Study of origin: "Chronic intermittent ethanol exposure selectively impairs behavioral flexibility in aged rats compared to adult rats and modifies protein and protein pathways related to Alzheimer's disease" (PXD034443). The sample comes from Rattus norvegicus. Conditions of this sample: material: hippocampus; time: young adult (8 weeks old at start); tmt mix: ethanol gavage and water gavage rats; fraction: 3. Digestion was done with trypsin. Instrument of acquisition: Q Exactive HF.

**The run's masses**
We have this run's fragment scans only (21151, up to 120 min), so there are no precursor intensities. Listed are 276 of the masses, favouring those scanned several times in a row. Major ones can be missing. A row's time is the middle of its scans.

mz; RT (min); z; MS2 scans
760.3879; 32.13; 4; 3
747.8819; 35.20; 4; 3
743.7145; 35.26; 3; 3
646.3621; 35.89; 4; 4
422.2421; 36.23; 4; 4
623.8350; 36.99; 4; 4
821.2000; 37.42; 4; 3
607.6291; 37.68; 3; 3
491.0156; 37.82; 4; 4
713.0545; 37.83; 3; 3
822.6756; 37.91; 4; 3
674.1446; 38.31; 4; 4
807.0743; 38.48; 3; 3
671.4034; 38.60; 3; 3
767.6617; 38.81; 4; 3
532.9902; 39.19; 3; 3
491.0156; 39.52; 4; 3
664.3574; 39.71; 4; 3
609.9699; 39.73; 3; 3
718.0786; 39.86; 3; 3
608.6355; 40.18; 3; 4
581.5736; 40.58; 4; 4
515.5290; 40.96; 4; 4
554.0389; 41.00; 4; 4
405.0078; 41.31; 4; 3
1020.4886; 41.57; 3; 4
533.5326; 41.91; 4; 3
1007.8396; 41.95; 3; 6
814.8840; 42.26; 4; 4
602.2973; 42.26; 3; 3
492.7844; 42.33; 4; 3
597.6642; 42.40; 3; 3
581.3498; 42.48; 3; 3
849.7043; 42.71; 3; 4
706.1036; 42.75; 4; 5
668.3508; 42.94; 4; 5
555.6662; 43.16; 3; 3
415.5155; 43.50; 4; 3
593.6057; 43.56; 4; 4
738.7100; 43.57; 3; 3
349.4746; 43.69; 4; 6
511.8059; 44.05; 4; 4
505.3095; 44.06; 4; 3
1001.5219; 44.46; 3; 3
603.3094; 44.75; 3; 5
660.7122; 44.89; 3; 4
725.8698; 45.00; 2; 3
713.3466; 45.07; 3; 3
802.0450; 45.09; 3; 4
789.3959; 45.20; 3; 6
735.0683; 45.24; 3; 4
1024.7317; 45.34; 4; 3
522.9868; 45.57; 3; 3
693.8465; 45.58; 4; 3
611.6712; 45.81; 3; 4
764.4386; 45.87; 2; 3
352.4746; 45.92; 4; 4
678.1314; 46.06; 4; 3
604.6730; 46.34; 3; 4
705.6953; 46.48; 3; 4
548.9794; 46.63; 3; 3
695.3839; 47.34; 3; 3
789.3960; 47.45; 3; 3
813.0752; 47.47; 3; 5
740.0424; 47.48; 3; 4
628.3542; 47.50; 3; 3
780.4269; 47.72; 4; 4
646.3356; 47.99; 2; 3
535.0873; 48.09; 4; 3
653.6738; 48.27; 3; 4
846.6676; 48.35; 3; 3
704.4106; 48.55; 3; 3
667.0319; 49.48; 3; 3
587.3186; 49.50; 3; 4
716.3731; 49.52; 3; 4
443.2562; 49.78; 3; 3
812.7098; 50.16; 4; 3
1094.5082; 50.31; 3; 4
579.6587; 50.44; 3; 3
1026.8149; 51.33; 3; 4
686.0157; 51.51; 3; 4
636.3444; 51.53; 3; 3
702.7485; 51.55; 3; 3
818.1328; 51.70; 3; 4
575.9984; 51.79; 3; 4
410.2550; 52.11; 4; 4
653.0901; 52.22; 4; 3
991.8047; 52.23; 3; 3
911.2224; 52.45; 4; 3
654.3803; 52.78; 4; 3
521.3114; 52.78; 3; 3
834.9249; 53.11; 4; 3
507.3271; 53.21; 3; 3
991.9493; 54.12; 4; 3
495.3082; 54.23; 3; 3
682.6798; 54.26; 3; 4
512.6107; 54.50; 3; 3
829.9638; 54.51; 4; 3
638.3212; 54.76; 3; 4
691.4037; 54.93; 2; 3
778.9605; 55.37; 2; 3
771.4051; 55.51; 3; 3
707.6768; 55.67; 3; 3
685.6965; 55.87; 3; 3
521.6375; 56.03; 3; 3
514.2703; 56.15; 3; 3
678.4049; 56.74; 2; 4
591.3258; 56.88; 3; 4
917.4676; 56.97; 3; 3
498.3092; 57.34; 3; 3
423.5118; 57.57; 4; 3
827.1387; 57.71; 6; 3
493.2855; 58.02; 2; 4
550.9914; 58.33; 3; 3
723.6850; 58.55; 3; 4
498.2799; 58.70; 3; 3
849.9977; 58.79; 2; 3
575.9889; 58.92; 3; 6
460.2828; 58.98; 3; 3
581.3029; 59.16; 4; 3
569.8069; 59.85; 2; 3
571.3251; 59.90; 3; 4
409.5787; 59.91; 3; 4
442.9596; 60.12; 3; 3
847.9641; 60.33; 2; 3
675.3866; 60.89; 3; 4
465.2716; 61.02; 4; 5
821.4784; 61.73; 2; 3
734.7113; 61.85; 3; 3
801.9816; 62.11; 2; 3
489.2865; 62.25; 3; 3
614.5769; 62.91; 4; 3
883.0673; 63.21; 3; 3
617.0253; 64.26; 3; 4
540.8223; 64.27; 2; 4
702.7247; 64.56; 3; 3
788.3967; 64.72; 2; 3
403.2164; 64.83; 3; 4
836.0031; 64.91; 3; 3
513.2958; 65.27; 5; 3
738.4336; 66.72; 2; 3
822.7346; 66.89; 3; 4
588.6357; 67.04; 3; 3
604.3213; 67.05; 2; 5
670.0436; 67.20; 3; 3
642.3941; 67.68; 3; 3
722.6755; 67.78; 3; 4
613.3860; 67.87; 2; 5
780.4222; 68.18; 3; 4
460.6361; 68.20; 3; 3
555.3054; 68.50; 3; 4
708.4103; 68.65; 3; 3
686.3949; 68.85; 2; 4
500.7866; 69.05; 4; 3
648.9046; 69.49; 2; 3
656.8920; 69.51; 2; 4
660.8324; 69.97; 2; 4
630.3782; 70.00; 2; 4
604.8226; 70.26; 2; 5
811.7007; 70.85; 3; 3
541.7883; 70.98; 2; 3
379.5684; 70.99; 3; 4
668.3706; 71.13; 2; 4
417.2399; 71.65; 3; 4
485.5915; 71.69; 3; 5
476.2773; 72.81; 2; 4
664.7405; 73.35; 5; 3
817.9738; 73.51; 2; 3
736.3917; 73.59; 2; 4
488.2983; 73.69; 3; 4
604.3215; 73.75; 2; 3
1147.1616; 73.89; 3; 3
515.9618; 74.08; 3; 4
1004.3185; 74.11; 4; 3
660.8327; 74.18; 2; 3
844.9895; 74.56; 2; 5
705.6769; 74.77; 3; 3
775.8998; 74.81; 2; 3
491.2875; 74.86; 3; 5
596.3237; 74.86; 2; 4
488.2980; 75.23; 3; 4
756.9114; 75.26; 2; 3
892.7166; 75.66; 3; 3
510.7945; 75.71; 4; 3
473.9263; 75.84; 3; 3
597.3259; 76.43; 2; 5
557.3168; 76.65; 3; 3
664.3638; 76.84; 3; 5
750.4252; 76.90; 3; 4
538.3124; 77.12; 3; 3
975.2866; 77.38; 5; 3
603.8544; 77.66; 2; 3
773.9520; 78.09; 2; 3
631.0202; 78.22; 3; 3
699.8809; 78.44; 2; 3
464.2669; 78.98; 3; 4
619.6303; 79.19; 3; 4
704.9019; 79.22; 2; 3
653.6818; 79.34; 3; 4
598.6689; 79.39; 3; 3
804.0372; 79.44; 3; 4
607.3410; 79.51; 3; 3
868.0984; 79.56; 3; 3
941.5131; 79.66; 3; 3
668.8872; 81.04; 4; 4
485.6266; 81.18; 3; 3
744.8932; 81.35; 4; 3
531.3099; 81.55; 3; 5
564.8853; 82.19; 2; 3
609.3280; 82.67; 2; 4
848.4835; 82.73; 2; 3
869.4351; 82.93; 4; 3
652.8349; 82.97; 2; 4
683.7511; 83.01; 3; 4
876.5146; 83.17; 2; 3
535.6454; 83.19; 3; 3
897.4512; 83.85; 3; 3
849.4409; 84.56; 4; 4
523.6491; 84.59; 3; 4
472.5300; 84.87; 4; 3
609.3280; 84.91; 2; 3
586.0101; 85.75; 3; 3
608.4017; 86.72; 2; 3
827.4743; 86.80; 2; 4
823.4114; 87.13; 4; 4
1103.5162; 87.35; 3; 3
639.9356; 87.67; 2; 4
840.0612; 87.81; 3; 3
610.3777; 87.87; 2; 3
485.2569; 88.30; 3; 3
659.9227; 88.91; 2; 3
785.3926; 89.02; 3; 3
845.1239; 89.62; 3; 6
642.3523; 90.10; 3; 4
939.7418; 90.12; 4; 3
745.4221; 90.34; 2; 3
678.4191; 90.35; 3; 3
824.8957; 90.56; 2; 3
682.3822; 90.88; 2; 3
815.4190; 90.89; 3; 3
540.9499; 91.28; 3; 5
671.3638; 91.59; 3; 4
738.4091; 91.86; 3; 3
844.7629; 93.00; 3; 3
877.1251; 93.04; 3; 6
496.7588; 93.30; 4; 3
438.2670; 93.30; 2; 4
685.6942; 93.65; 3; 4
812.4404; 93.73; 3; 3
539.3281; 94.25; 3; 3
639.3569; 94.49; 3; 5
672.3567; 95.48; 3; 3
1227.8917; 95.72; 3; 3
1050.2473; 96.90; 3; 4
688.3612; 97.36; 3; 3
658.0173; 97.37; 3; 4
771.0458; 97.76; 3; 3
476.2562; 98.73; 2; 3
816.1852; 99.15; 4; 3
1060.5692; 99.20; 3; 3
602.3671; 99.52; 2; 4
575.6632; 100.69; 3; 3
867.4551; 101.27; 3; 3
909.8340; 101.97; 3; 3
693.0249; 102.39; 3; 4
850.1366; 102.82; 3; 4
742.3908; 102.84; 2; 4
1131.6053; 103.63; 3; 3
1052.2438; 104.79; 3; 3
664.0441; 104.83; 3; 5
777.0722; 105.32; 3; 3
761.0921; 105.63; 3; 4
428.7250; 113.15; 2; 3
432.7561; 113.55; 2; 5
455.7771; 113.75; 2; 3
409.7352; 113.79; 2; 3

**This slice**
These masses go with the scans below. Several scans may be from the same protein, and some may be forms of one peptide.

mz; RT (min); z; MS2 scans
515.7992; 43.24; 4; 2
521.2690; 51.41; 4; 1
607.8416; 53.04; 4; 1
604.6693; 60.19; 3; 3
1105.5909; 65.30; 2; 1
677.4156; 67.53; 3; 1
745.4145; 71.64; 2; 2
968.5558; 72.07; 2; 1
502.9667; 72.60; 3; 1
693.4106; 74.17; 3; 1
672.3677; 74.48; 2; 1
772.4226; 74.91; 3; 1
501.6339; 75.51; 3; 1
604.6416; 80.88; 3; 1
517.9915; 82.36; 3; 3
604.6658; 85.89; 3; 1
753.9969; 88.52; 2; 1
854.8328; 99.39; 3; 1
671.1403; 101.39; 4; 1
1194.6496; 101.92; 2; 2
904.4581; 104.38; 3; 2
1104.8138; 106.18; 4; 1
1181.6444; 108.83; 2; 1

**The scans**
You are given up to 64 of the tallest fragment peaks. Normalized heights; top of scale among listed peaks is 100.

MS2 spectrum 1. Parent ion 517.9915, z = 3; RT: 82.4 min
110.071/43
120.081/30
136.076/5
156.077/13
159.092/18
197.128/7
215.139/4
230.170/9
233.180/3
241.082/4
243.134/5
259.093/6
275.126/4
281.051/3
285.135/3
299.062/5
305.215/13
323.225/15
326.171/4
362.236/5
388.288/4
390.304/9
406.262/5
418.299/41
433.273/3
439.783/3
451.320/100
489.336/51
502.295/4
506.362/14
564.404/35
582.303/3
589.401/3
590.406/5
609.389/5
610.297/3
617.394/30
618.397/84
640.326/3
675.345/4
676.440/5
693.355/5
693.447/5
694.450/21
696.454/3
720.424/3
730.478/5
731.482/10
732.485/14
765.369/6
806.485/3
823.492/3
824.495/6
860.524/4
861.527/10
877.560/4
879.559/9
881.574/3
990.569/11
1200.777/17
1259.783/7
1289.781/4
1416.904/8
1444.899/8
Best match: [TMTpro]-IAQLEEIK[TMTpro] (prob. 99%)
Peak annotations: 451.32 (y(1)), 489.34 (b(2)), 418.30 (b(1)), 564.40 (y(2)), 617.39 (b(3)), 305.22 (cleaved tag), 390.30 (a(1)), 730.48 (b(4)), 693.45 (y(3)), 589.40 (a(3))

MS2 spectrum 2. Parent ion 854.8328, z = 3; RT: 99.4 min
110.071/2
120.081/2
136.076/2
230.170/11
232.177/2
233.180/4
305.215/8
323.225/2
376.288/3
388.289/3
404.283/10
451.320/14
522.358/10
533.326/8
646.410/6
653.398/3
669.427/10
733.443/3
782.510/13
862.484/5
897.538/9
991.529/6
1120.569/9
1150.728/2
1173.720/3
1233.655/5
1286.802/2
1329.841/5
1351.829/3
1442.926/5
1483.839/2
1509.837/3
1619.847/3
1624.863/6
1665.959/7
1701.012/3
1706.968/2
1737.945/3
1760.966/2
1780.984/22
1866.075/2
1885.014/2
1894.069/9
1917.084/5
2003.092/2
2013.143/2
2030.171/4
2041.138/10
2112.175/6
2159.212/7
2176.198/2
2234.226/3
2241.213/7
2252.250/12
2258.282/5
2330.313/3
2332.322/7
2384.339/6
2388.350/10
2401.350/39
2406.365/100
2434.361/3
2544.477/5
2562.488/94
Best match: [TMTpro]-VELSEEELK[TMTpro]DLFAK[TMTpro] (prob. 99%)
Peak annotations: 2562.49 (parent), 1780.98 (b(10)), 451.32 (y(1)), 782.51 (y(4)), 2041.14 (b(12)), 522.36 (y(2)), 669.43 (y(3)), 404.28 (b(1)), 897.54 (y(5)), 1894.07 (b(11)), 1120.57 (b(7)), 533.33 (b(2)), 305.22 (cleaved tag), 1665.96 (b(9)), 2159.21 (y(13)), 646.41 (b(3)), 2112.18 (b(13)), 991.53 (b(6)), 1329.84 (y(6)), 862.48 (b(5)), 1233.66 (b(8)), 1442.93 (y(7)), 1917.08 (y(11)), 2030.17 (y(12)), 376.29 (a(1)), 733.44 (b(4)), 1701.01 (y(9)), 2013.14 (y(12)-NH3), 120.08 (imm F), 1866.08 (a(11))

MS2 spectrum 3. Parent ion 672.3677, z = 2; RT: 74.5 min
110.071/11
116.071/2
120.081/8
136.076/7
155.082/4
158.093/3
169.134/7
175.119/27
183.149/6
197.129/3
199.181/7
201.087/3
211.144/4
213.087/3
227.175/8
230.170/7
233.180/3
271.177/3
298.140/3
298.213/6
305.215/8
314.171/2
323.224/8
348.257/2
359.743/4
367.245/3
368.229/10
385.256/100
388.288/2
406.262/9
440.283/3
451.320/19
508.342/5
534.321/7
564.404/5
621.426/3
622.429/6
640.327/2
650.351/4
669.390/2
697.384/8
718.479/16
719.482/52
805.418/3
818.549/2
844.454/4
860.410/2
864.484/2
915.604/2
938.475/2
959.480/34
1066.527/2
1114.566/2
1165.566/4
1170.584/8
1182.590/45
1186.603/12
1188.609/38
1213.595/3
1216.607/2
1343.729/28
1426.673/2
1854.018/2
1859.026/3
Best match: [TMTpro]-TQYFDPLR (prob. 99%)
Peak annotations: 385.26 (y(3)), 959.48 (b(5)), 1343.73 (parent), 175.12 (y(1)), 368.23 (y(3)-NH3), 406.26 (b(1)), 120.08 (imm F), 697.38 (b(3)), 305.22 (cleaved tag), 534.32 (b(2)), 136.08 (imm Y), 844.45 (b(4)), 367.25 (y(3)-H2O), 271.18 (y(2)-NH3), 158.09 (y(1)-NH3), 669.39 (a(3)), 938.48 (y(7))

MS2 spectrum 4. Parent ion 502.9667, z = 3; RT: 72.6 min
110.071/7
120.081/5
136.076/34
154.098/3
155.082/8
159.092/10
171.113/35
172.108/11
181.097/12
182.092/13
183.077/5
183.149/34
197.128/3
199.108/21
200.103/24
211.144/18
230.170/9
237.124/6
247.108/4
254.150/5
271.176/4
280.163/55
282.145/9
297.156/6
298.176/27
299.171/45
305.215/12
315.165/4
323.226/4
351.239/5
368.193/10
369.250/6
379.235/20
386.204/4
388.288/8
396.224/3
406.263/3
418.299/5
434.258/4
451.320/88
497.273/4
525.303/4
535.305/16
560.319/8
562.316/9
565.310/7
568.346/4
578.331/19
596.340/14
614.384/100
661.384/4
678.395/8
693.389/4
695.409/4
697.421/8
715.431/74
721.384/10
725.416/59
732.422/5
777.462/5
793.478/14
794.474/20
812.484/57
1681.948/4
Best match: QAVPISVPTYK[TMTpro] (prob. 99%)
Peak annotations: 614.38 (y(2)), 451.32 (y(1)), 715.43 (y(3)), 812.48 (y(4)), 280.16 (int. PIS-H2O), 299.17 (b(3)), 171.11 (int. AV), 136.08 (imm Y), 183.15 (int. PI-CO), 298.18 (int. PIS), 200.10 (b(2)), 199.11 (int. PT), 794.47 (y(4)-H2O), 578.33 (b(6)-H2O), 211.14 (int. PI), 596.34 (b(6)), 182.09 (b(2)-H2O), 305.22 (cleaved tag), 181.10 (int. PT-H2O), 172.11 (a(2)), 282.15 (b(3)-NH3), 697.42 (y(3)-H2O), 183.08 (b(2)-NH3), 695.41 (b(7)), 271.18 (a(3)), 568.35 (a(6)), 396.22 (b(4)), 197.13 (int. VP)

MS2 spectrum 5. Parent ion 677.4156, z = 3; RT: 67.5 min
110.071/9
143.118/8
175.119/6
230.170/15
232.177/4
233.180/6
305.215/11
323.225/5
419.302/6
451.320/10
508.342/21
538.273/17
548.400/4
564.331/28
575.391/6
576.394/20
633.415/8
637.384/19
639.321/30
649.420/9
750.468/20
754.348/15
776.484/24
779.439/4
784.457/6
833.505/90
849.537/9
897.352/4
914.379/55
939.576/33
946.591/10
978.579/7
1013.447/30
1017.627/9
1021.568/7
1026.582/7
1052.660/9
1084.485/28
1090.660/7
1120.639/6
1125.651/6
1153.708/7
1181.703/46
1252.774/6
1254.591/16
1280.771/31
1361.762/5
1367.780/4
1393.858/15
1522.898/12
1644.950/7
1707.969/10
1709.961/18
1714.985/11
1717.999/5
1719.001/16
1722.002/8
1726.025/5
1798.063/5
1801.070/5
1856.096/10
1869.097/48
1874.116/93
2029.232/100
Best match: [TMTpro]-SK[TMTpro]DIEVLEGK[TMTpro] (prob. 99%)
Peak annotations: 1181.70 (b(5)), 939.58 (b(3)), 1280.77 (b(6)), 508.34 (y(2)), 750.47 (y(4)), 637.38 (y(3)), 1393.86 (b(7)), 1522.90 (b(8)), 305.22 (cleaved tag), 451.32 (y(1)), 849.54 (y(5)), 1052.66 (b(4)), 978.58 (y(6)), 1153.71 (a(5)), 1252.77 (a(6))

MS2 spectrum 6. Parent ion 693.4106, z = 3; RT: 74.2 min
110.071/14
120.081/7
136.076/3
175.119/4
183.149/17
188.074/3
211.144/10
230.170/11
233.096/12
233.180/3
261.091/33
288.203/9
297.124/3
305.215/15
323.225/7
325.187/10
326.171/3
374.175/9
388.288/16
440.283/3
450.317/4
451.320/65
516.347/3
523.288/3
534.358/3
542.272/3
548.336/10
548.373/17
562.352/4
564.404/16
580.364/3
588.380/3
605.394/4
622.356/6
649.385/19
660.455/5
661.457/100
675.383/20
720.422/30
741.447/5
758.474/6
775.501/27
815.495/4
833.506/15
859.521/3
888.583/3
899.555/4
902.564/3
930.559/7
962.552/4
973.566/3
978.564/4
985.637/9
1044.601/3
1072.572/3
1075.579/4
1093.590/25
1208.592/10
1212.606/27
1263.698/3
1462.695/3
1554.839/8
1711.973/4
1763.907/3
Best match: MEIATK[TMTpro]DPLNPIK[TMTpro] (prob. 99%)
Peak annotations: 661.46 (y(3)), 451.32 (y(1)), 261.09 (b(2)), 720.42 (int. ATK[TMTpro]D), 775.50 (y(4)), 1093.59 (b(7)), 649.39 (int. TK[TMTpro]D), 183.15 (int. PL-CO), 564.40 (y(2)), 305.22 (cleaved tag), 233.10 (a(2)), 325.19 (int. PLN), 211.14 (int. PL), 548.34 (int. K[TMTpro]D), 985.64 (y(6)), 374.18 (b(3)), 758.47 (y(4)-NH3), 978.56 (b(6)), 1075.58 (b(7)-H2O), 605.39 (int. ATK[TMTpro]), 516.35 (int. TK[TMTpro]-H2O), 888.58 (y(5)), 534.36 (int. TK[TMTpro]), 326.17 (int. DPL)

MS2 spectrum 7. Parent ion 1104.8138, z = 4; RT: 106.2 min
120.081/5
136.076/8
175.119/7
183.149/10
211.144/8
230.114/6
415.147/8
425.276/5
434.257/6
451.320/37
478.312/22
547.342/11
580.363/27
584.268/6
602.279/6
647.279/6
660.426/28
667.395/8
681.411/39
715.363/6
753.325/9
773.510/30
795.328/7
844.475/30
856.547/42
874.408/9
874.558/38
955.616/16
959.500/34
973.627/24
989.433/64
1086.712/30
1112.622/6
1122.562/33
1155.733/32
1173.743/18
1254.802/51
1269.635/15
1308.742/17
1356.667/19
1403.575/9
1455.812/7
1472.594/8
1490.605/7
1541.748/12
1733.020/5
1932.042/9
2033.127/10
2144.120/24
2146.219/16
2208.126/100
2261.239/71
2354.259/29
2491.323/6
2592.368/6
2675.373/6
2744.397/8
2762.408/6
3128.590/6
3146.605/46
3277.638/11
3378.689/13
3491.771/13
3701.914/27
Best match: [TMTpro]-ELILTVLSVPPHEADNLDPSDDSLGQSFYDYTEK[TMTpro] (prob. 99%)
Peak annotations: 2261.24 (b(18)), 1254.80 (b(9)-H2O), 856.55 (b(5)-H2O), 681.41 (y(3)), 874.56 (b(5)), 451.32 (y(1)), 959.50 (y(5)), 1122.56 (y(6)), 1155.73 (b(8)-H2O), 844.48 (y(4)), 773.51 (b(4)), 1086.71 (b(7)), 660.43 (b(3)), 580.36 (y(2)), 973.63 (b(6)), 1356.67 (y(8)), 1173.74 (b(8)), 2146.22 (b(17)), 955.62 (b(6)-H2O), 1269.64 (y(7)), 1541.75 (y(10)), 547.34 (b(2)), 3277.64 (b(28)-NH3), 2033.13 (b(16)), 136.08 (imm Y), 415.15 (int. DPSD), 2744.40 (b(23)-H2O), 647.28 (int. PPHEAD), 2762.41 (b(23)), 434.26 (b(1)), 2675.37 (b(22)), 1733.02 (b(13)), 120.08 (imm F)

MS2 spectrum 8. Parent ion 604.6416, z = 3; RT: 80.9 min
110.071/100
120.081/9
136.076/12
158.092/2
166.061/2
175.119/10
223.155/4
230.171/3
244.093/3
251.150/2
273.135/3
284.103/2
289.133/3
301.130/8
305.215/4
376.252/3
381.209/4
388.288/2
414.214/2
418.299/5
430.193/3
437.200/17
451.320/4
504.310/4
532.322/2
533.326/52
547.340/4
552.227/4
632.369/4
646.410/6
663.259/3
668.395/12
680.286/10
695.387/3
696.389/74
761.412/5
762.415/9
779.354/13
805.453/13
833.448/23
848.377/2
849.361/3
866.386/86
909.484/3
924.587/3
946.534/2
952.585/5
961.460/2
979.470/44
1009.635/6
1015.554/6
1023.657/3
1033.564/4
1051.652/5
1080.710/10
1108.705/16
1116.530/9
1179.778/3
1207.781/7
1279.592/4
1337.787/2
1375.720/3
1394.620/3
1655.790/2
Best match: [TMTpro]-LDYHISVQDMMR (prob. 99%)
Peak annotations: 110.07 (imm H), 866.39 (y(7)), 696.39 (b(3)), 533.33 (b(2)), 979.47 (y(8)), 833.45 (b(4)), 437.20 (y(3)), 779.35 (y(6)), 805.45 (a(4)), 668.40 (a(3)), 136.08 (imm Y), 175.12 (y(1)), 680.29 (y(5)), 1116.53 (y(9)), 301.13 (int. YH), 1015.55 (b(6)-H2O), 418.30 (b(1)), 552.23 (y(4)), 305.22 (cleaved tag), 223.16 (int. HI-CO), 1033.56 (b(6)), 1279.59 (y(10)), 273.14 (int. YH-CO), 1394.62 (y(11)), 430.19 (int. SVQD), 1375.72 (b(9)), 289.13 (y(2)-NH3), 849.36 (y(7)-NH3), 244.09 (int. QD), 663.26 (y(5)-NH3), 848.38 (y(7)-H2O), 251.15 (int. HI), 946.53 (b(5)), 158.09 (y(1)-NH3), 961.46 (y(8)-H2O), 414.21 (int. YHI)

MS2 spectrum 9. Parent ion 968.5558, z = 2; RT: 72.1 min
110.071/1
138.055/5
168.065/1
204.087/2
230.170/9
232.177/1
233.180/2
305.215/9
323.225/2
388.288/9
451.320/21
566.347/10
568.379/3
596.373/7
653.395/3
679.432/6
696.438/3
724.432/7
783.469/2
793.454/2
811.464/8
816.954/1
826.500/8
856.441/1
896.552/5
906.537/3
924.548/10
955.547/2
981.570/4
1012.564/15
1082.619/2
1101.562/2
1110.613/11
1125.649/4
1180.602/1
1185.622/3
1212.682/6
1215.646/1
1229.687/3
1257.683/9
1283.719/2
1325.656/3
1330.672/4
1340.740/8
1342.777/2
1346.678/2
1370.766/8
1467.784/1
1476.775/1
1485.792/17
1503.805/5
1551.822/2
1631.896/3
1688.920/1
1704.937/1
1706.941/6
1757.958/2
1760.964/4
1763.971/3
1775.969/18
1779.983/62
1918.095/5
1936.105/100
Best match: K[TMTpro]YGASIGEFIDK[TMTpro] (prob. 95%)
Peak annotations: 1936.11 (parent), 451.32 (y(1)), 1485.79 (b(11)), 1012.56 (y(6)), 1110.61 (b(8)), 566.35 (y(2)), 924.55 (b(6)), 305.22 (cleaved tag), 1257.68 (b(9)), 1340.74 (y(10)), 811.46 (b(5)), 826.50 (y(4)), 1370.77 (b(10)), 724.43 (b(4)), 596.37 (b(2)), 1212.68 (y(8)), 679.43 (y(3)), 1503.81 (y(11)), 896.55 (a(6)), 1125.65 (y(7)), 981.57 (b(7)), 1229.69 (a(9)), 696.44 (a(4)), 653.40 (b(3)), 906.54 (b(6)-H2O), 568.38 (a(2)), 955.55 (y(5)), 1283.72 (y(9)), 1082.62 (a(8)), 793.45 (b(5)-H2O), 1342.78 (a(10)), 783.47 (a(5)), 1467.78 (b(11)-H2O)

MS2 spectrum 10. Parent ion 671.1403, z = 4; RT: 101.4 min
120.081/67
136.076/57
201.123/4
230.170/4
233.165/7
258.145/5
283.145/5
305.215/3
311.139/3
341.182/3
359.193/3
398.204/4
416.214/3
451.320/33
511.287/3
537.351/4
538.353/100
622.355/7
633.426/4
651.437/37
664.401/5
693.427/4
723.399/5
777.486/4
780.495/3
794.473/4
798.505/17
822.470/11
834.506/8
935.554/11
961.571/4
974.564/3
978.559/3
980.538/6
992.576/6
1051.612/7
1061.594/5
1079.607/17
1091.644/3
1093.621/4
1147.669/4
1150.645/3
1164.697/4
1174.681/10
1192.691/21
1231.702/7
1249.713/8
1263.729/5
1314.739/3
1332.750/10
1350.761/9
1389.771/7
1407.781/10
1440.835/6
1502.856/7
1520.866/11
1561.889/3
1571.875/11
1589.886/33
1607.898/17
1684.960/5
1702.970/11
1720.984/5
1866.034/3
Best match: [TMTpro]-TGVTGPYVLGTGLSLYFLSK[TMTpro] (prob. 99%)
Peak annotations: 538.35 (y(2)), 120.08 (imm F), 136.08 (imm Y), 651.44 (y(3)), 451.32 (y(1)), 1589.89 (b(14)-H2O), 1192.69 (b(9)), 798.51 (y(4)), 1079.61 (b(8)), 1607.90 (b(14)), 1702.97 (b(15)-H2O), 1520.87 (b(13)), 1332.75 (b(11)-H2O), 1407.78 (b(12)), 1174.68 (b(9)-H2O), 1350.76 (b(11)), 1249.71 (b(10)), 1231.70 (b(10)-H2O), 1389.77 (b(12)-H2O), 1051.61 (a(8)), 1502.86 (b(13)-H2O), 980.54 (b(7)), 283.15 (int. YF-CO), 258.15 (int. GVT), 1061.59 (b(8)-H2O), 1720.98 (b(15)), 633.43 (y(3)-H2O), 201.12 (int. VT), 961.57 (y(5)), 1164.70 (a(9)), 359.19 (int. TGLS), 305.22 (cleaved tag), 1866.03 (b(16)-H2O), 780.50 (y(4)-H2O), 311.14 (int. YF)

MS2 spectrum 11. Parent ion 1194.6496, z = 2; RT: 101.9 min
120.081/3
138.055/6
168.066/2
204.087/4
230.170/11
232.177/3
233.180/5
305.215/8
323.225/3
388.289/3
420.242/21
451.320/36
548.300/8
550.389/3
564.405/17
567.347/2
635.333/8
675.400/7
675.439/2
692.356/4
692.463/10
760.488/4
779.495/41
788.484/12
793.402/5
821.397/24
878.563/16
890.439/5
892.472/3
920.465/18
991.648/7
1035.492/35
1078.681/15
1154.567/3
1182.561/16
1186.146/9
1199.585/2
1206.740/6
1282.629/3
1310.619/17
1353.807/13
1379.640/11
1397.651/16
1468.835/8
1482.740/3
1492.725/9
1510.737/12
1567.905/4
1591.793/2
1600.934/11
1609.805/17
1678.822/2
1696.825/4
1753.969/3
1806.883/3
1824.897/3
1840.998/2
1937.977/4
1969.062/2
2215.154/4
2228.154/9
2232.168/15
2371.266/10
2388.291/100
Best match: [TMTpro]-DQSGEVDFQSLVSQLK[TMTpro] (prob. 99%)
Peak annotations: 2388.29 (parent), 779.50 (y(4)), 451.32 (y(1)), 1035.49 (b(7)), 821.40 (b(5)), 420.24 (b(1)), 920.47 (b(6)), 1310.62 (b(9)), 564.41 (y(2)), 1609.81 (b(12)), 878.56 (y(5)), 1182.56 (b(8)), 1397.65 (b(10)), 1078.68 (y(7)), 1353.81 (y(9)), 1510.74 (b(11)), 1379.64 (b(10)-H2O), 692.46 (y(3)), 1186.15 (parent-NH3++), 1492.73 (b(11)-H2O), 305.22 (cleaved tag), 1468.84 (y(10)), 635.33 (b(3)), 548.30 (b(2)), 991.65 (y(6)), 1206.74 (y(8)), 793.40 (a(5)), 692.36 (b(4)), 1567.91 (y(11)), 1937.98 (b(15)), 1696.83 (b(13)), 1824.90 (b(14)), 1806.88 (b(14)-H2O), 1154.57 (a(8)), 892.47 (a(6)), 120.08 (imm F), 1753.97 (y(13)), 1482.74 (a(11)), 1282.63 (a(9)), 675.44 (y(3)-NH3), 1678.82 (b(13)-H2O), 1969.06 (y(15)), 1591.79 (b(12)-H2O), 1841.00 (y(14))

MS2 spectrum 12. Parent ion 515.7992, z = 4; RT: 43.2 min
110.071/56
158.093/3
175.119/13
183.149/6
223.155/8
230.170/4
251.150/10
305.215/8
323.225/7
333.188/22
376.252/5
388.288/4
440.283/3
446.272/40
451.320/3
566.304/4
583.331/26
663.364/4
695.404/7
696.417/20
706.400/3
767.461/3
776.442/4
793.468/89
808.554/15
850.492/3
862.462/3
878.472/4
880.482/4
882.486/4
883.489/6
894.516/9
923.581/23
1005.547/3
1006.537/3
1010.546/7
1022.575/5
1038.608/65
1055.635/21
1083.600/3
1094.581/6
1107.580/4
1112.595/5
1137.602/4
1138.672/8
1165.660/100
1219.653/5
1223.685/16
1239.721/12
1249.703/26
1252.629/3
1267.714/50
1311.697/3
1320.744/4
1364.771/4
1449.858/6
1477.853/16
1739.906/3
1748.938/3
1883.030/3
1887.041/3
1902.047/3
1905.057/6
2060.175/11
Best match: [TMTpro]-AK[TMTpro]DDQTPLHISAR (prob. 99%)
Peak annotations: 793.47 (y(7)), 1038.61 (b(4)), 110.07 (imm H), 1267.71 (b(6)), 446.27 (y(4)), 1249.70 (b(6)-H2O), 583.33 (y(5)), 923.58 (b(3)), 333.19 (y(3)), 696.42 (y(6)), 1477.85 (b(8)), 808.55 (b(2)), 175.12 (y(1)), 1239.72 (a(6)), 2060.18 (parent), 251.15 (int. LH), 894.52 (y(8)), 305.22 (cleaved tag), 223.16 (int. LH-CO), 1449.86 (a(8)), 1022.58 (y(9)), 376.25 (b(1)), 776.44 (y(7)-NH3), 566.30 (y(5)-NH3), 1364.77 (b(7)), 1137.60 (y(10)), 663.36 (int. K[TMTpro]DD), 1005.55 (y(9)-NH3), 1252.63 (y(11)), 158.09 (y(1)-NH3)

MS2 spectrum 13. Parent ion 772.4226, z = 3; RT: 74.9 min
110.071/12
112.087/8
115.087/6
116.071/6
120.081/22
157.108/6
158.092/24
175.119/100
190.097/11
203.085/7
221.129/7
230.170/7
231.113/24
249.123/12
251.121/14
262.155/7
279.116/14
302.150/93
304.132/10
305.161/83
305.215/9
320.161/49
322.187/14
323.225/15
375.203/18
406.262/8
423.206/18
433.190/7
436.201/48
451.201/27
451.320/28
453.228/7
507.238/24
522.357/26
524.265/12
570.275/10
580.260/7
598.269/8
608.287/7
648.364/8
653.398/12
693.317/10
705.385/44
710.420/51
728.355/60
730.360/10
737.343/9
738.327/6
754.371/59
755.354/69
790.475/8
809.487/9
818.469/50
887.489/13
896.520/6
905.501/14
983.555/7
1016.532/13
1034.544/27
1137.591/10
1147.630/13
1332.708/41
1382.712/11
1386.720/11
Best match: [TMTpro]-TNQGISELNASSVGMAK[TMTpro] (prob. 99%)
Peak annotations: 710.42 (y(4)), 818.47 (b(5)), 705.39 (b(4)), 1332.71 (b(10)), 451.32 (y(1)), 1034.54 (b(7)), 522.36 (y(2)), 905.50 (b(6)), 1016.53 (b(7)-H2O), 1147.63 (b(8)), 887.49 (b(6)-H2O), 653.40 (y(3)), 305.22 (cleaved tag), 809.49 (y(5)), 648.36 (b(3)), 790.48 (a(5)), 406.26 (b(1)), 983.56 (y(7)), 896.52 (y(6))

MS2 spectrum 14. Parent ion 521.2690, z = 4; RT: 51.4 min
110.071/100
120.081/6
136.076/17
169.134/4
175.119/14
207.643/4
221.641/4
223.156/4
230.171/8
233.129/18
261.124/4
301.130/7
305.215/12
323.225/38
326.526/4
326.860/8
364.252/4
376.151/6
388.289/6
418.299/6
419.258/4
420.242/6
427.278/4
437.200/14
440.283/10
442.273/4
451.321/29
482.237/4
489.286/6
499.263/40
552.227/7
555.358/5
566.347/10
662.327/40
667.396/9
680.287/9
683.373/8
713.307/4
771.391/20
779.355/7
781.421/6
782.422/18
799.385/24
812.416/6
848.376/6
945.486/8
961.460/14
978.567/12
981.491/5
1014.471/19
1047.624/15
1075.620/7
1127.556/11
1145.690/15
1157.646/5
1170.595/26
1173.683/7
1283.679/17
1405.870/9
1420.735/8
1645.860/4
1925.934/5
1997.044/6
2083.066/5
Compared with scan 8, the neutral mass is about 270.14 Da heavier. Shared peaks include scan 8's y(1), y(3), y(4), y(5) and y(6). Shifted by that mass: scan 8's b(9) to 1645.86 (b(11) here).
Best match: [TMTpro]-NRLDYHISVQDMMR (prob. 90%)
Peak annotations: 110.07 (imm H), 136.08 (imm Y), 961.46 (y(8)-H2O), 175.12 (y(1)), 437.20 (y(3)), 305.22 (cleaved tag), 680.29 (y(5)), 779.36 (y(6)), 552.23 (y(4)), 848.38 (y(7)-H2O), 419.26 (b(1)), 1645.86 (b(11))

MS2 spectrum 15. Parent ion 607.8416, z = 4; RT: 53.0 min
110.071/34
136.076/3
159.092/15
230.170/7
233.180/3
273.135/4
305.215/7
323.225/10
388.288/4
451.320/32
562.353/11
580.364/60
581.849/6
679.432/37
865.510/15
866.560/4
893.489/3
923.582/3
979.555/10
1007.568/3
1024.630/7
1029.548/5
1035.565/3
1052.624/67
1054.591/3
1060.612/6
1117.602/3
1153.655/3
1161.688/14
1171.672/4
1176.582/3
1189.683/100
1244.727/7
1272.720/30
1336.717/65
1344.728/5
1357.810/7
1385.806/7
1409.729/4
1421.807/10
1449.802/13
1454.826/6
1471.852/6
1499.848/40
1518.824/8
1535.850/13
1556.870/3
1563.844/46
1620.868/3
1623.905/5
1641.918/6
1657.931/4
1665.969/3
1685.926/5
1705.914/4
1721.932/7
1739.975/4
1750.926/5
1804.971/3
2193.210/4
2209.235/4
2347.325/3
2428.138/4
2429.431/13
Best match: [TMTpro]-K[TMTpro]EGEHM[Oxidation]INWVEK[TMTpro] (prob. 99%)
Peak annotations: 1189.68 (b(5)), 1052.62 (b(4)), 1336.72 (b(6)), 580.36 (y(2)), 1563.84 (b(8)), 1499.85 (b(8)-CH4SO), 679.43 (y(3)), 110.07 (imm H), 451.32 (y(1)), 1272.72 (b(6)-CH4SO), 865.51 (y(4)), 159.09 (imm W), 1161.69 (a(5)), 1449.80 (b(7)), 1535.85 (a(8)), 562.35 (y(2)-H2O), 1421.81 (a(7)), 979.56 (y(5)), 305.22 (cleaved tag), 1024.63 (a(4)), 1385.81 (b(7)-CH4SO), 1685.93 (b(9)-CH4SO), 866.56 (b(2)), 1171.67 (b(5)-H2O), 923.58 (b(3))

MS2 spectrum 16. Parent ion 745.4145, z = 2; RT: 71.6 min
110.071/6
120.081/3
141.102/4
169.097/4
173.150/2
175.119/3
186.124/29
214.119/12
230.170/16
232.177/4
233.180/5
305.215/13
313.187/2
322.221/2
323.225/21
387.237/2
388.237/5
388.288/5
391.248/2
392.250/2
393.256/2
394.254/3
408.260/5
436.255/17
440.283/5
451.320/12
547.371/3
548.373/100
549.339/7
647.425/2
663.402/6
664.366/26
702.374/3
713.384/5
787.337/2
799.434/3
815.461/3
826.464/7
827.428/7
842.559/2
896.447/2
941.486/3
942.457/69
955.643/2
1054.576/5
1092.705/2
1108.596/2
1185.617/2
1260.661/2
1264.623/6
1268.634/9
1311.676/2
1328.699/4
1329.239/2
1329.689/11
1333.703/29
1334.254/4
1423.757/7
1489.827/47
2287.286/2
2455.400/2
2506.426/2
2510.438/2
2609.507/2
Best match: [TMTpro]-MLDYDPK[TMTpro] (prob. 99%)
Peak annotations: 548.37 (y(2)), 942.46 (b(5)), 1489.83 (parent), 664.37 (b(3)), 436.26 (b(1)), 305.22 (cleaved tag), 451.32 (y(1)), 826.46 (y(4)), 827.43 (b(4)), 549.34 (b(2)), 663.40 (y(3)), 408.26 (a(1)), 1054.58 (y(6)), 941.49 (y(5)), 799.43 (a(4))

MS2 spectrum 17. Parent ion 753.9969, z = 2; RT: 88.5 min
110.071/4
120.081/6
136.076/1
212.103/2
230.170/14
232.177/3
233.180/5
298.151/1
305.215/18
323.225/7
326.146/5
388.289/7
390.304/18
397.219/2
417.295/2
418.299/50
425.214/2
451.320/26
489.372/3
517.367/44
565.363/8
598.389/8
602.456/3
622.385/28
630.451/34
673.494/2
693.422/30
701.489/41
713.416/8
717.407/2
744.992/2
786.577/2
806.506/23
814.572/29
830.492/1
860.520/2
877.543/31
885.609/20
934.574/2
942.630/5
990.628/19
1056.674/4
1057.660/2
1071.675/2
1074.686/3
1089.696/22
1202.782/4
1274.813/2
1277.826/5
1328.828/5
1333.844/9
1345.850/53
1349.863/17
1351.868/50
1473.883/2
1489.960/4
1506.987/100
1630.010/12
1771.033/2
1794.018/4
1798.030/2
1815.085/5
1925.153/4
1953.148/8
Best match: [TMTpro]-IVIALAGNK[TMTpro] (prob. 99%)
Peak annotations: 1506.99 (parent), 418.30 (b(1)), 517.37 (b(2)), 701.49 (b(4)), 630.45 (b(3)), 877.54 (y(6)), 693.42 (y(4)), 814.57 (b(5)), 622.39 (y(3)), 451.32 (y(1)), 806.51 (y(5)), 1089.70 (y(8)), 885.61 (b(6)), 990.63 (y(7)), 305.22 (cleaved tag), 390.30 (a(1)), 565.36 (y(2)), 942.63 (b(7)), 1056.67 (b(8)), 489.37 (a(2)), 602.46 (a(3)), 786.58 (a(5)), 860.52 (y(6)-NH3), 744.99 (parent-H2O++), 673.49 (a(4))

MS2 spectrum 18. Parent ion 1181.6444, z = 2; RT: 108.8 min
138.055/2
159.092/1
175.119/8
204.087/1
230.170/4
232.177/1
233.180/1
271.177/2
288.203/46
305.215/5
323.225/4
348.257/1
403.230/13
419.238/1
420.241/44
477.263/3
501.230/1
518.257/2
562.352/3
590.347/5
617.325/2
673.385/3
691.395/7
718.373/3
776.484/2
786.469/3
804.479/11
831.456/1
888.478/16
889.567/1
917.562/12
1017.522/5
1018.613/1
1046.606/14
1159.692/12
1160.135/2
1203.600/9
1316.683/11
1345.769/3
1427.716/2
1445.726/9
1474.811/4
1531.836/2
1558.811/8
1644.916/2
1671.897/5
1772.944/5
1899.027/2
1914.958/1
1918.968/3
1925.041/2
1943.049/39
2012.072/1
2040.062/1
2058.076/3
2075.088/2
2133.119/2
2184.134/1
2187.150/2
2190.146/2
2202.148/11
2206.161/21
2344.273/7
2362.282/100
Best match: [TMTpro]-N[Deamidated]GLTLIELWEGLTVDDIR (prob. 99%)
Peak annotations: 2362.28 (parent), 288.20 (y(2)), 420.24 (b(1)), 1943.05 (y(17)), 888.48 (y(8)), 1046.61 (b(7)), 403.23 (y(3)), 917.56 (b(6)), 1159.69 (b(8)), 804.48 (b(5)), 1316.68 (y(11)), 1445.73 (y(12)), 1203.60 (y(10)), 175.12 (y(1)), 1558.81 (y(13)), 691.40 (b(4)), 1017.52 (y(9)), 590.35 (b(3)), 1671.90 (y(14)), 305.22 (cleaved tag), 1772.94 (y(15)), 1474.81 (b(10)), 2058.08 (b(16)-NH3), 673.39 (b(4)-H2O), 718.37 (y(6)), 562.35 (a(3)), 1345.77 (b(9)), 477.26 (b(2)), 786.47 (b(5)-H2O), 2075.09 (b(16)), 1925.04 (y(17)-H2O), 776.48 (a(5)), 518.26 (y(4)), 271.18 (y(2)-NH3), 1531.84 (b(11)), 1644.92 (b(12)), 617.33 (y(5)), 1427.72 (y(12)-H2O), 889.57 (a(6)), 831.46 (y(7)), 159.09 (imm W), 501.23 (y(4)-NH3), 1018.61 (a(7))

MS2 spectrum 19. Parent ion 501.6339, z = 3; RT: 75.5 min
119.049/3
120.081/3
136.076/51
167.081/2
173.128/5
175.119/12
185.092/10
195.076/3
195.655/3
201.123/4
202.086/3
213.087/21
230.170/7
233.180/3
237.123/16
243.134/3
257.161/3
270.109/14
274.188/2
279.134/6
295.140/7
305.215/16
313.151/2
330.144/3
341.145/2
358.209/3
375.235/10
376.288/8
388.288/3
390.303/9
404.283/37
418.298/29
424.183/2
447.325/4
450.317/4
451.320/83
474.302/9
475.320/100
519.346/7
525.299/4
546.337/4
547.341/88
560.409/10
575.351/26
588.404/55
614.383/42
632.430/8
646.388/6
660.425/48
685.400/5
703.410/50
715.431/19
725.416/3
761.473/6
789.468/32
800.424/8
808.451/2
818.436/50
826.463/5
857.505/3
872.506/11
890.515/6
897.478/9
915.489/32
Best match: [TMTpro]-VALPDGATVTVR (prob. 99%)
Peak annotations: 475.32 (b(2)), 588.40 (b(3)), 818.44 (y(8)), 703.41 (y(7)), 404.28 (b(1)), 915.49 (y(9)), 575.35 (y(5)), 213.09 (int. PD), 305.22 (cleaved tag), 270.11 (int. PDG), 175.12 (y(1)), 560.41 (a(3)), 375.24 (y(3)), 185.09 (int. PD-CO), 474.30 (y(4)), 897.48 (y(9)-H2O), 376.29 (a(1)), 800.42 (y(8)-H2O), 646.39 (y(6)), 685.40 (y(7)-H2O), 173.13 (int. TV-CO), 447.33 (a(2)), 201.12 (int. TV), 358.21 (y(3)-NH3), 857.51 (b(6)), 257.16 (y(2)-NH3), 341.15 (int. PDGA), 274.19 (y(2))

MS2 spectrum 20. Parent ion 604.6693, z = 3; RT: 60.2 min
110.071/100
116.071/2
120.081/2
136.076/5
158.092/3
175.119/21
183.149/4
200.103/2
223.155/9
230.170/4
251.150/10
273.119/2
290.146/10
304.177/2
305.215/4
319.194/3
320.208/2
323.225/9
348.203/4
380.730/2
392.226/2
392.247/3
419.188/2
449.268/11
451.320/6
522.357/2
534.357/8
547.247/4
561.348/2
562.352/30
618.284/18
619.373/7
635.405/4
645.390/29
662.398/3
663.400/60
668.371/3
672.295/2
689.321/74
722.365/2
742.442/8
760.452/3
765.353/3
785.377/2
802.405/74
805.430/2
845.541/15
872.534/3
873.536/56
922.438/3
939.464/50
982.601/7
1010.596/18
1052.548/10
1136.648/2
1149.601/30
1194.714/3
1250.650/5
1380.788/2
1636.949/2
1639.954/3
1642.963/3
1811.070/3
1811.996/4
Best match: [TMTpro]-SGLTPLHLAAQEDR (prob. 99%)
Peak annotations: 110.07 (imm H), 689.32 (y(6)), 802.41 (y(7)), 663.40 (b(4)), 873.54 (b(6)), 939.46 (y(8)), 1149.60 (y(10)), 562.35 (b(3)), 645.39 (b(4)-H2O), 175.12 (y(1)), 618.28 (y(5)), 1010.60 (b(7)), 845.54 (a(6)), 449.27 (b(2)), 290.15 (y(2)), 1052.55 (y(9)), 251.15 (int. LH), 223.16 (int. LH-CO), 534.36 (a(3)), 742.44 (b(5)-H2O), 982.60 (a(7)), 1250.65 (y(11)), 635.41 (a(4)), 547.25 (y(4)), 305.22 (cleaved tag), 348.20 (int. PLH), 1812.00 (parent), 1194.71 (b(9)), 392.25 (b(1)), 760.45 (b(5)), 158.09 (y(1)-NH3), 922.44 (y(8)-NH3), 785.38 (y(7)-NH3), 672.30 (y(6)-NH3), 273.12 (y(2)-NH3), 200.10 (int. AQ), 419.19 (y(3))

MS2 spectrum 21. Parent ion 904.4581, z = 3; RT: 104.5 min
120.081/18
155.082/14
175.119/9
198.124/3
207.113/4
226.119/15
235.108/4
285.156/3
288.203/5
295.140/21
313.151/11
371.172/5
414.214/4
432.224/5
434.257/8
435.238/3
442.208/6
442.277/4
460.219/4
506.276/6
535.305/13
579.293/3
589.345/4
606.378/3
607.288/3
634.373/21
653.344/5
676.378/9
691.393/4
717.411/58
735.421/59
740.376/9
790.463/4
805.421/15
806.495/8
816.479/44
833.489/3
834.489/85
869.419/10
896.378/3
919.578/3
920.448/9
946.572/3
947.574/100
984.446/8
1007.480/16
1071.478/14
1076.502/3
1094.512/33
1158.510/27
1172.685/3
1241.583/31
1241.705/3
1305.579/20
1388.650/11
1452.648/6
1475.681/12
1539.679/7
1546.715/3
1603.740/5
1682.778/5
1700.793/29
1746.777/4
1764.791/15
Best match: [TMTpro]-ETVTVLPGASFFSSDESFAM[Oxidation]IR (prob. 99%)
Peak annotations: 947.57 (b(6)), 834.49 (b(5)), 735.42 (b(4)), 717.41 (b(4)-H2O), 816.48 (b(5)-H2O), 1094.51 (y(10)-CH4SO), 1241.58 (y(11)-CH4SO), 1700.79 (y(16)-CH4SO), 1158.51 (y(10)), 634.37 (b(3)), 1305.58 (y(11)), 120.08 (imm F), 1007.48 (y(9)-CH4SO), 226.12 (int. PGA), 1764.79 (y(16)), 805.42 (y(7)-CH4SO), 155.08 (int. PG), 1071.48 (y(9)), 535.31 (b(2)), 1475.68 (y(13)-CH4SO), 1388.65 (y(12)-CH4SO), 313.15 (int. PGAS), 869.42 (y(7)), 676.38 (y(6)-CH4SO), 740.38 (y(6)), 920.45 (y(8)-CH4SO), 175.12 (y(1)), 806.50 (a(5)), 434.26 (b(1)), 984.45 (y(8)), 1539.68 (y(13)), 1452.65 (y(12)), 506.28 (y(4)), 288.20 (y(2)), 1603.74 (y(15)-CH4SO), 653.34 (y(5)), 589.35 (y(5)-CH4SO), 207.11 (int. SF-CO), 460.22 (int. PGASF), 442.28 (y(4)-CH4SO), 1746.78 (y(16)-H2O), 235.11 (int. SF), 919.58 (a(6)), 1172.69 (b(9)), 435.24 (y(3)), 1241.71 (b(10)-H2O), 1546.72 (y(14)-CH4SO), 606.38 (a(3)), 607.29 (int. PGASFF)

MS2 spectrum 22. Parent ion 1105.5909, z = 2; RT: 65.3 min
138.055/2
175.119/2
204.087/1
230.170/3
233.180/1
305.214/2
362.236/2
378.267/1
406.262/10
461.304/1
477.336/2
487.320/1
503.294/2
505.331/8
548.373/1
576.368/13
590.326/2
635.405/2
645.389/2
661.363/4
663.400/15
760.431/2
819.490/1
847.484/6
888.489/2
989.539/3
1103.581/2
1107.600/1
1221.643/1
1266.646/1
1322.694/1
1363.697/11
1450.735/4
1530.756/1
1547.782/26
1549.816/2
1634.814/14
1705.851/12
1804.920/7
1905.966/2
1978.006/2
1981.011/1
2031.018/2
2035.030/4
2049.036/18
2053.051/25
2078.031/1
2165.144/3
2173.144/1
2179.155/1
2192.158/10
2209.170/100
Best match: [TMTpro]-TVASPSPYNTQVASGTLGR (prob. 99%)
Peak annotations: 1547.78 (y(15)), 663.40 (b(4)), 1634.81 (y(16)), 576.37 (b(3)), 1705.85 (y(17)), 1363.70 (y(13)), 406.26 (b(1)), 505.33 (b(2)), 1804.92 (y(18)), 847.48 (b(6)), 661.36 (y(7)), 989.54 (y(10)), 590.33 (y(6)), 635.41 (a(4)), 1103.58 (y(11)), 305.21 (cleaved tag), 760.43 (y(8)), 645.39 (b(4)-H2O), 477.34 (a(2)), 888.49 (y(9)), 503.29 (y(5)), 1549.82 (b(12)), 175.12 (y(1)), 487.32 (b(2)-H2O), 1322.69 (b(10)), 548.37 (a(3)), 1107.60 (b(8)), 1221.64 (b(9)), 378.27 (a(1)), 1266.65 (y(12)), 819.49 (a(6)), 1530.76 (y(15)-NH3)

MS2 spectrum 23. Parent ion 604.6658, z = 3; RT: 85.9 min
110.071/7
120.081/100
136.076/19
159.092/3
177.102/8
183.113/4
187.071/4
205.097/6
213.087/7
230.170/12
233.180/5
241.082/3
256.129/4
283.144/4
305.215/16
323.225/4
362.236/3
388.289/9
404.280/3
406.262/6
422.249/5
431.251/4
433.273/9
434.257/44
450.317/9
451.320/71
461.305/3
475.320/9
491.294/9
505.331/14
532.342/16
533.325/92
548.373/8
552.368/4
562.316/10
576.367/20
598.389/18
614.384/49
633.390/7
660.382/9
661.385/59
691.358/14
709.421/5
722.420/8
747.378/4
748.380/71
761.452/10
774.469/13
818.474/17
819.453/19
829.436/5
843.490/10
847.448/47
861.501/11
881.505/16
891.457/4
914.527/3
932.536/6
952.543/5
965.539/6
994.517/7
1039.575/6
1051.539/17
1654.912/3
Best match: [TMTpro]-QEEGVFGFYK[TMTpro] (prob. 99%)
Peak annotations: 120.08 (imm F), 748.38 (b(4)), 451.32 (y(1)), 614.38 (y(2)), 847.45 (b(5)), 136.08 (imm Y), 819.45 (a(5)), 1051.54 (b(7)), 818.47 (y(4)), 305.22 (cleaved tag), 691.36 (b(3)), 562.32 (b(2)), 761.45 (y(3)), 433.27 (b(1)), 177.10 (int. FG-CO), 994.52 (b(6)), 965.54 (y(5)), 205.10 (int. FG), 829.44 (b(5)-H2O), 187.07 (int. EG)

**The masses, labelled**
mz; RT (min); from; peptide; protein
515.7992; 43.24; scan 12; [TMTpro]-AK[TMTpro]DDQTPLHISAR; Ank3
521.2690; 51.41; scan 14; [TMTpro]-NRLDYHISVQDMMR; Atp5pb
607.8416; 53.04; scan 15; [TMTpro]-K[TMTpro]EGEHM[Oxidation]INWVEK[TMTpro]; Atp5pb
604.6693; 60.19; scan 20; [TMTpro]-SGLTPLHLAAQEDR; Ank3
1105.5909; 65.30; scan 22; [TMTpro]-TVASPSPYNTQVASGTLGR; Ank3
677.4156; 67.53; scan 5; [TMTpro]-SK[TMTpro]DIEVLEGK[TMTpro]; Ank3
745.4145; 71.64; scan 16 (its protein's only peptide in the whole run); [TMTpro]-MLDYDPK[TMTpro]; Dyrk1a (rests on one peptide)
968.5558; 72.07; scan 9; K[TMTpro]YGASIGEFIDK[TMTpro]; Atp5pb
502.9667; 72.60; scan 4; QAVPISVPTYK[TMTpro]; Snx27
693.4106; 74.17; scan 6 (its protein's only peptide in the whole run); MEIATK[TMTpro]DPLNPIK[TMTpro]; Ppa1 (rests on one peptide)
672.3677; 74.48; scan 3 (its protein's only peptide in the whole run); [TMTpro]-TQYFDPLR; Kcna4 (rests on one peptide)
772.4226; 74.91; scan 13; [TMTpro]-TNQGISELNASSVGMAK[TMTpro]; a variant or close relative of Phka1
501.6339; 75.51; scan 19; [TMTpro]-VALPDGATVTVR; Snx27
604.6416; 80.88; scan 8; [TMTpro]-LDYHISVQDMMR; Atp5pb
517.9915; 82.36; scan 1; [TMTpro]-IAQLEEIK[TMTpro]; Atp5pb
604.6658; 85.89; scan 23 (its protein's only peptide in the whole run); [TMTpro]-QEEGVFGFYK[TMTpro]; Slc25a46 (rests on one peptide)
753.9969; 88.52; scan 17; [TMTpro]-IVIALAGNK[TMTpro]; Rab5c
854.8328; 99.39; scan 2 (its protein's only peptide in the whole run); [TMTpro]-VELSEEELK[TMTpro]DLFAK[TMTpro]; G22p1 (rests on one peptide)
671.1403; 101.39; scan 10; [TMTpro]-TGVTGPYVLGTGLSLYFLSK[TMTpro]; Atp5pb
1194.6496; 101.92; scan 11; [TMTpro]-DQSGEVDFQSLVSQLK[TMTpro]; Phka1
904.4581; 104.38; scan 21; [TMTpro]-ETVTVLPGASFFSSDESFAM[Oxidation]IR; Oxct1
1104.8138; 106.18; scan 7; [TMTpro]-ELILTVLSVPPHEADNLDPSDDSLGQSFYDYTEK[TMTpro]; Snx27
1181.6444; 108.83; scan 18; [TMTpro]-N[Deamidated]GLTLIELWEGLTVDDIR; Oxct1

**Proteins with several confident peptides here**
- Scans 1, 8, 9, 10, 14 and 15: 6 peptides of ATP synthase peripheral stalk subunit b, mitochondrial (Atp5pb, P19511). These scans cover residues 71-90, 115-126, 132-139, 195-208 and 210-221 of its 256 residues.
- Scans 4, 7 and 19: 3 peptides of Sorting nexin-27 (Snx27, Q8K4V4). These scans cover residues 125-169 and 277-288 of its 539 residues.
- Scans 5, 12, 20 and 22: 4 peptides of Ankyrin-3 (Ank3, O70511). These scans cover residues 504-516, 704-717, 1362-1371 and 1582-1600 of its 2622 residues.
- Scans 11 and 13: 2 peptides of Phosphorylase b kinase regulatory subunit alpha, skeletal muscle isoform (Phka1, Q64649) or of its close relatives.
- Scans 18 and 21: 2 peptides of Succinyl-CoA:3-ketoacid coenzyme A transferase 1, mitochondrial (Oxct1, B2GV06). These scans cover residues 369-390 and 482-499 of its 520 residues.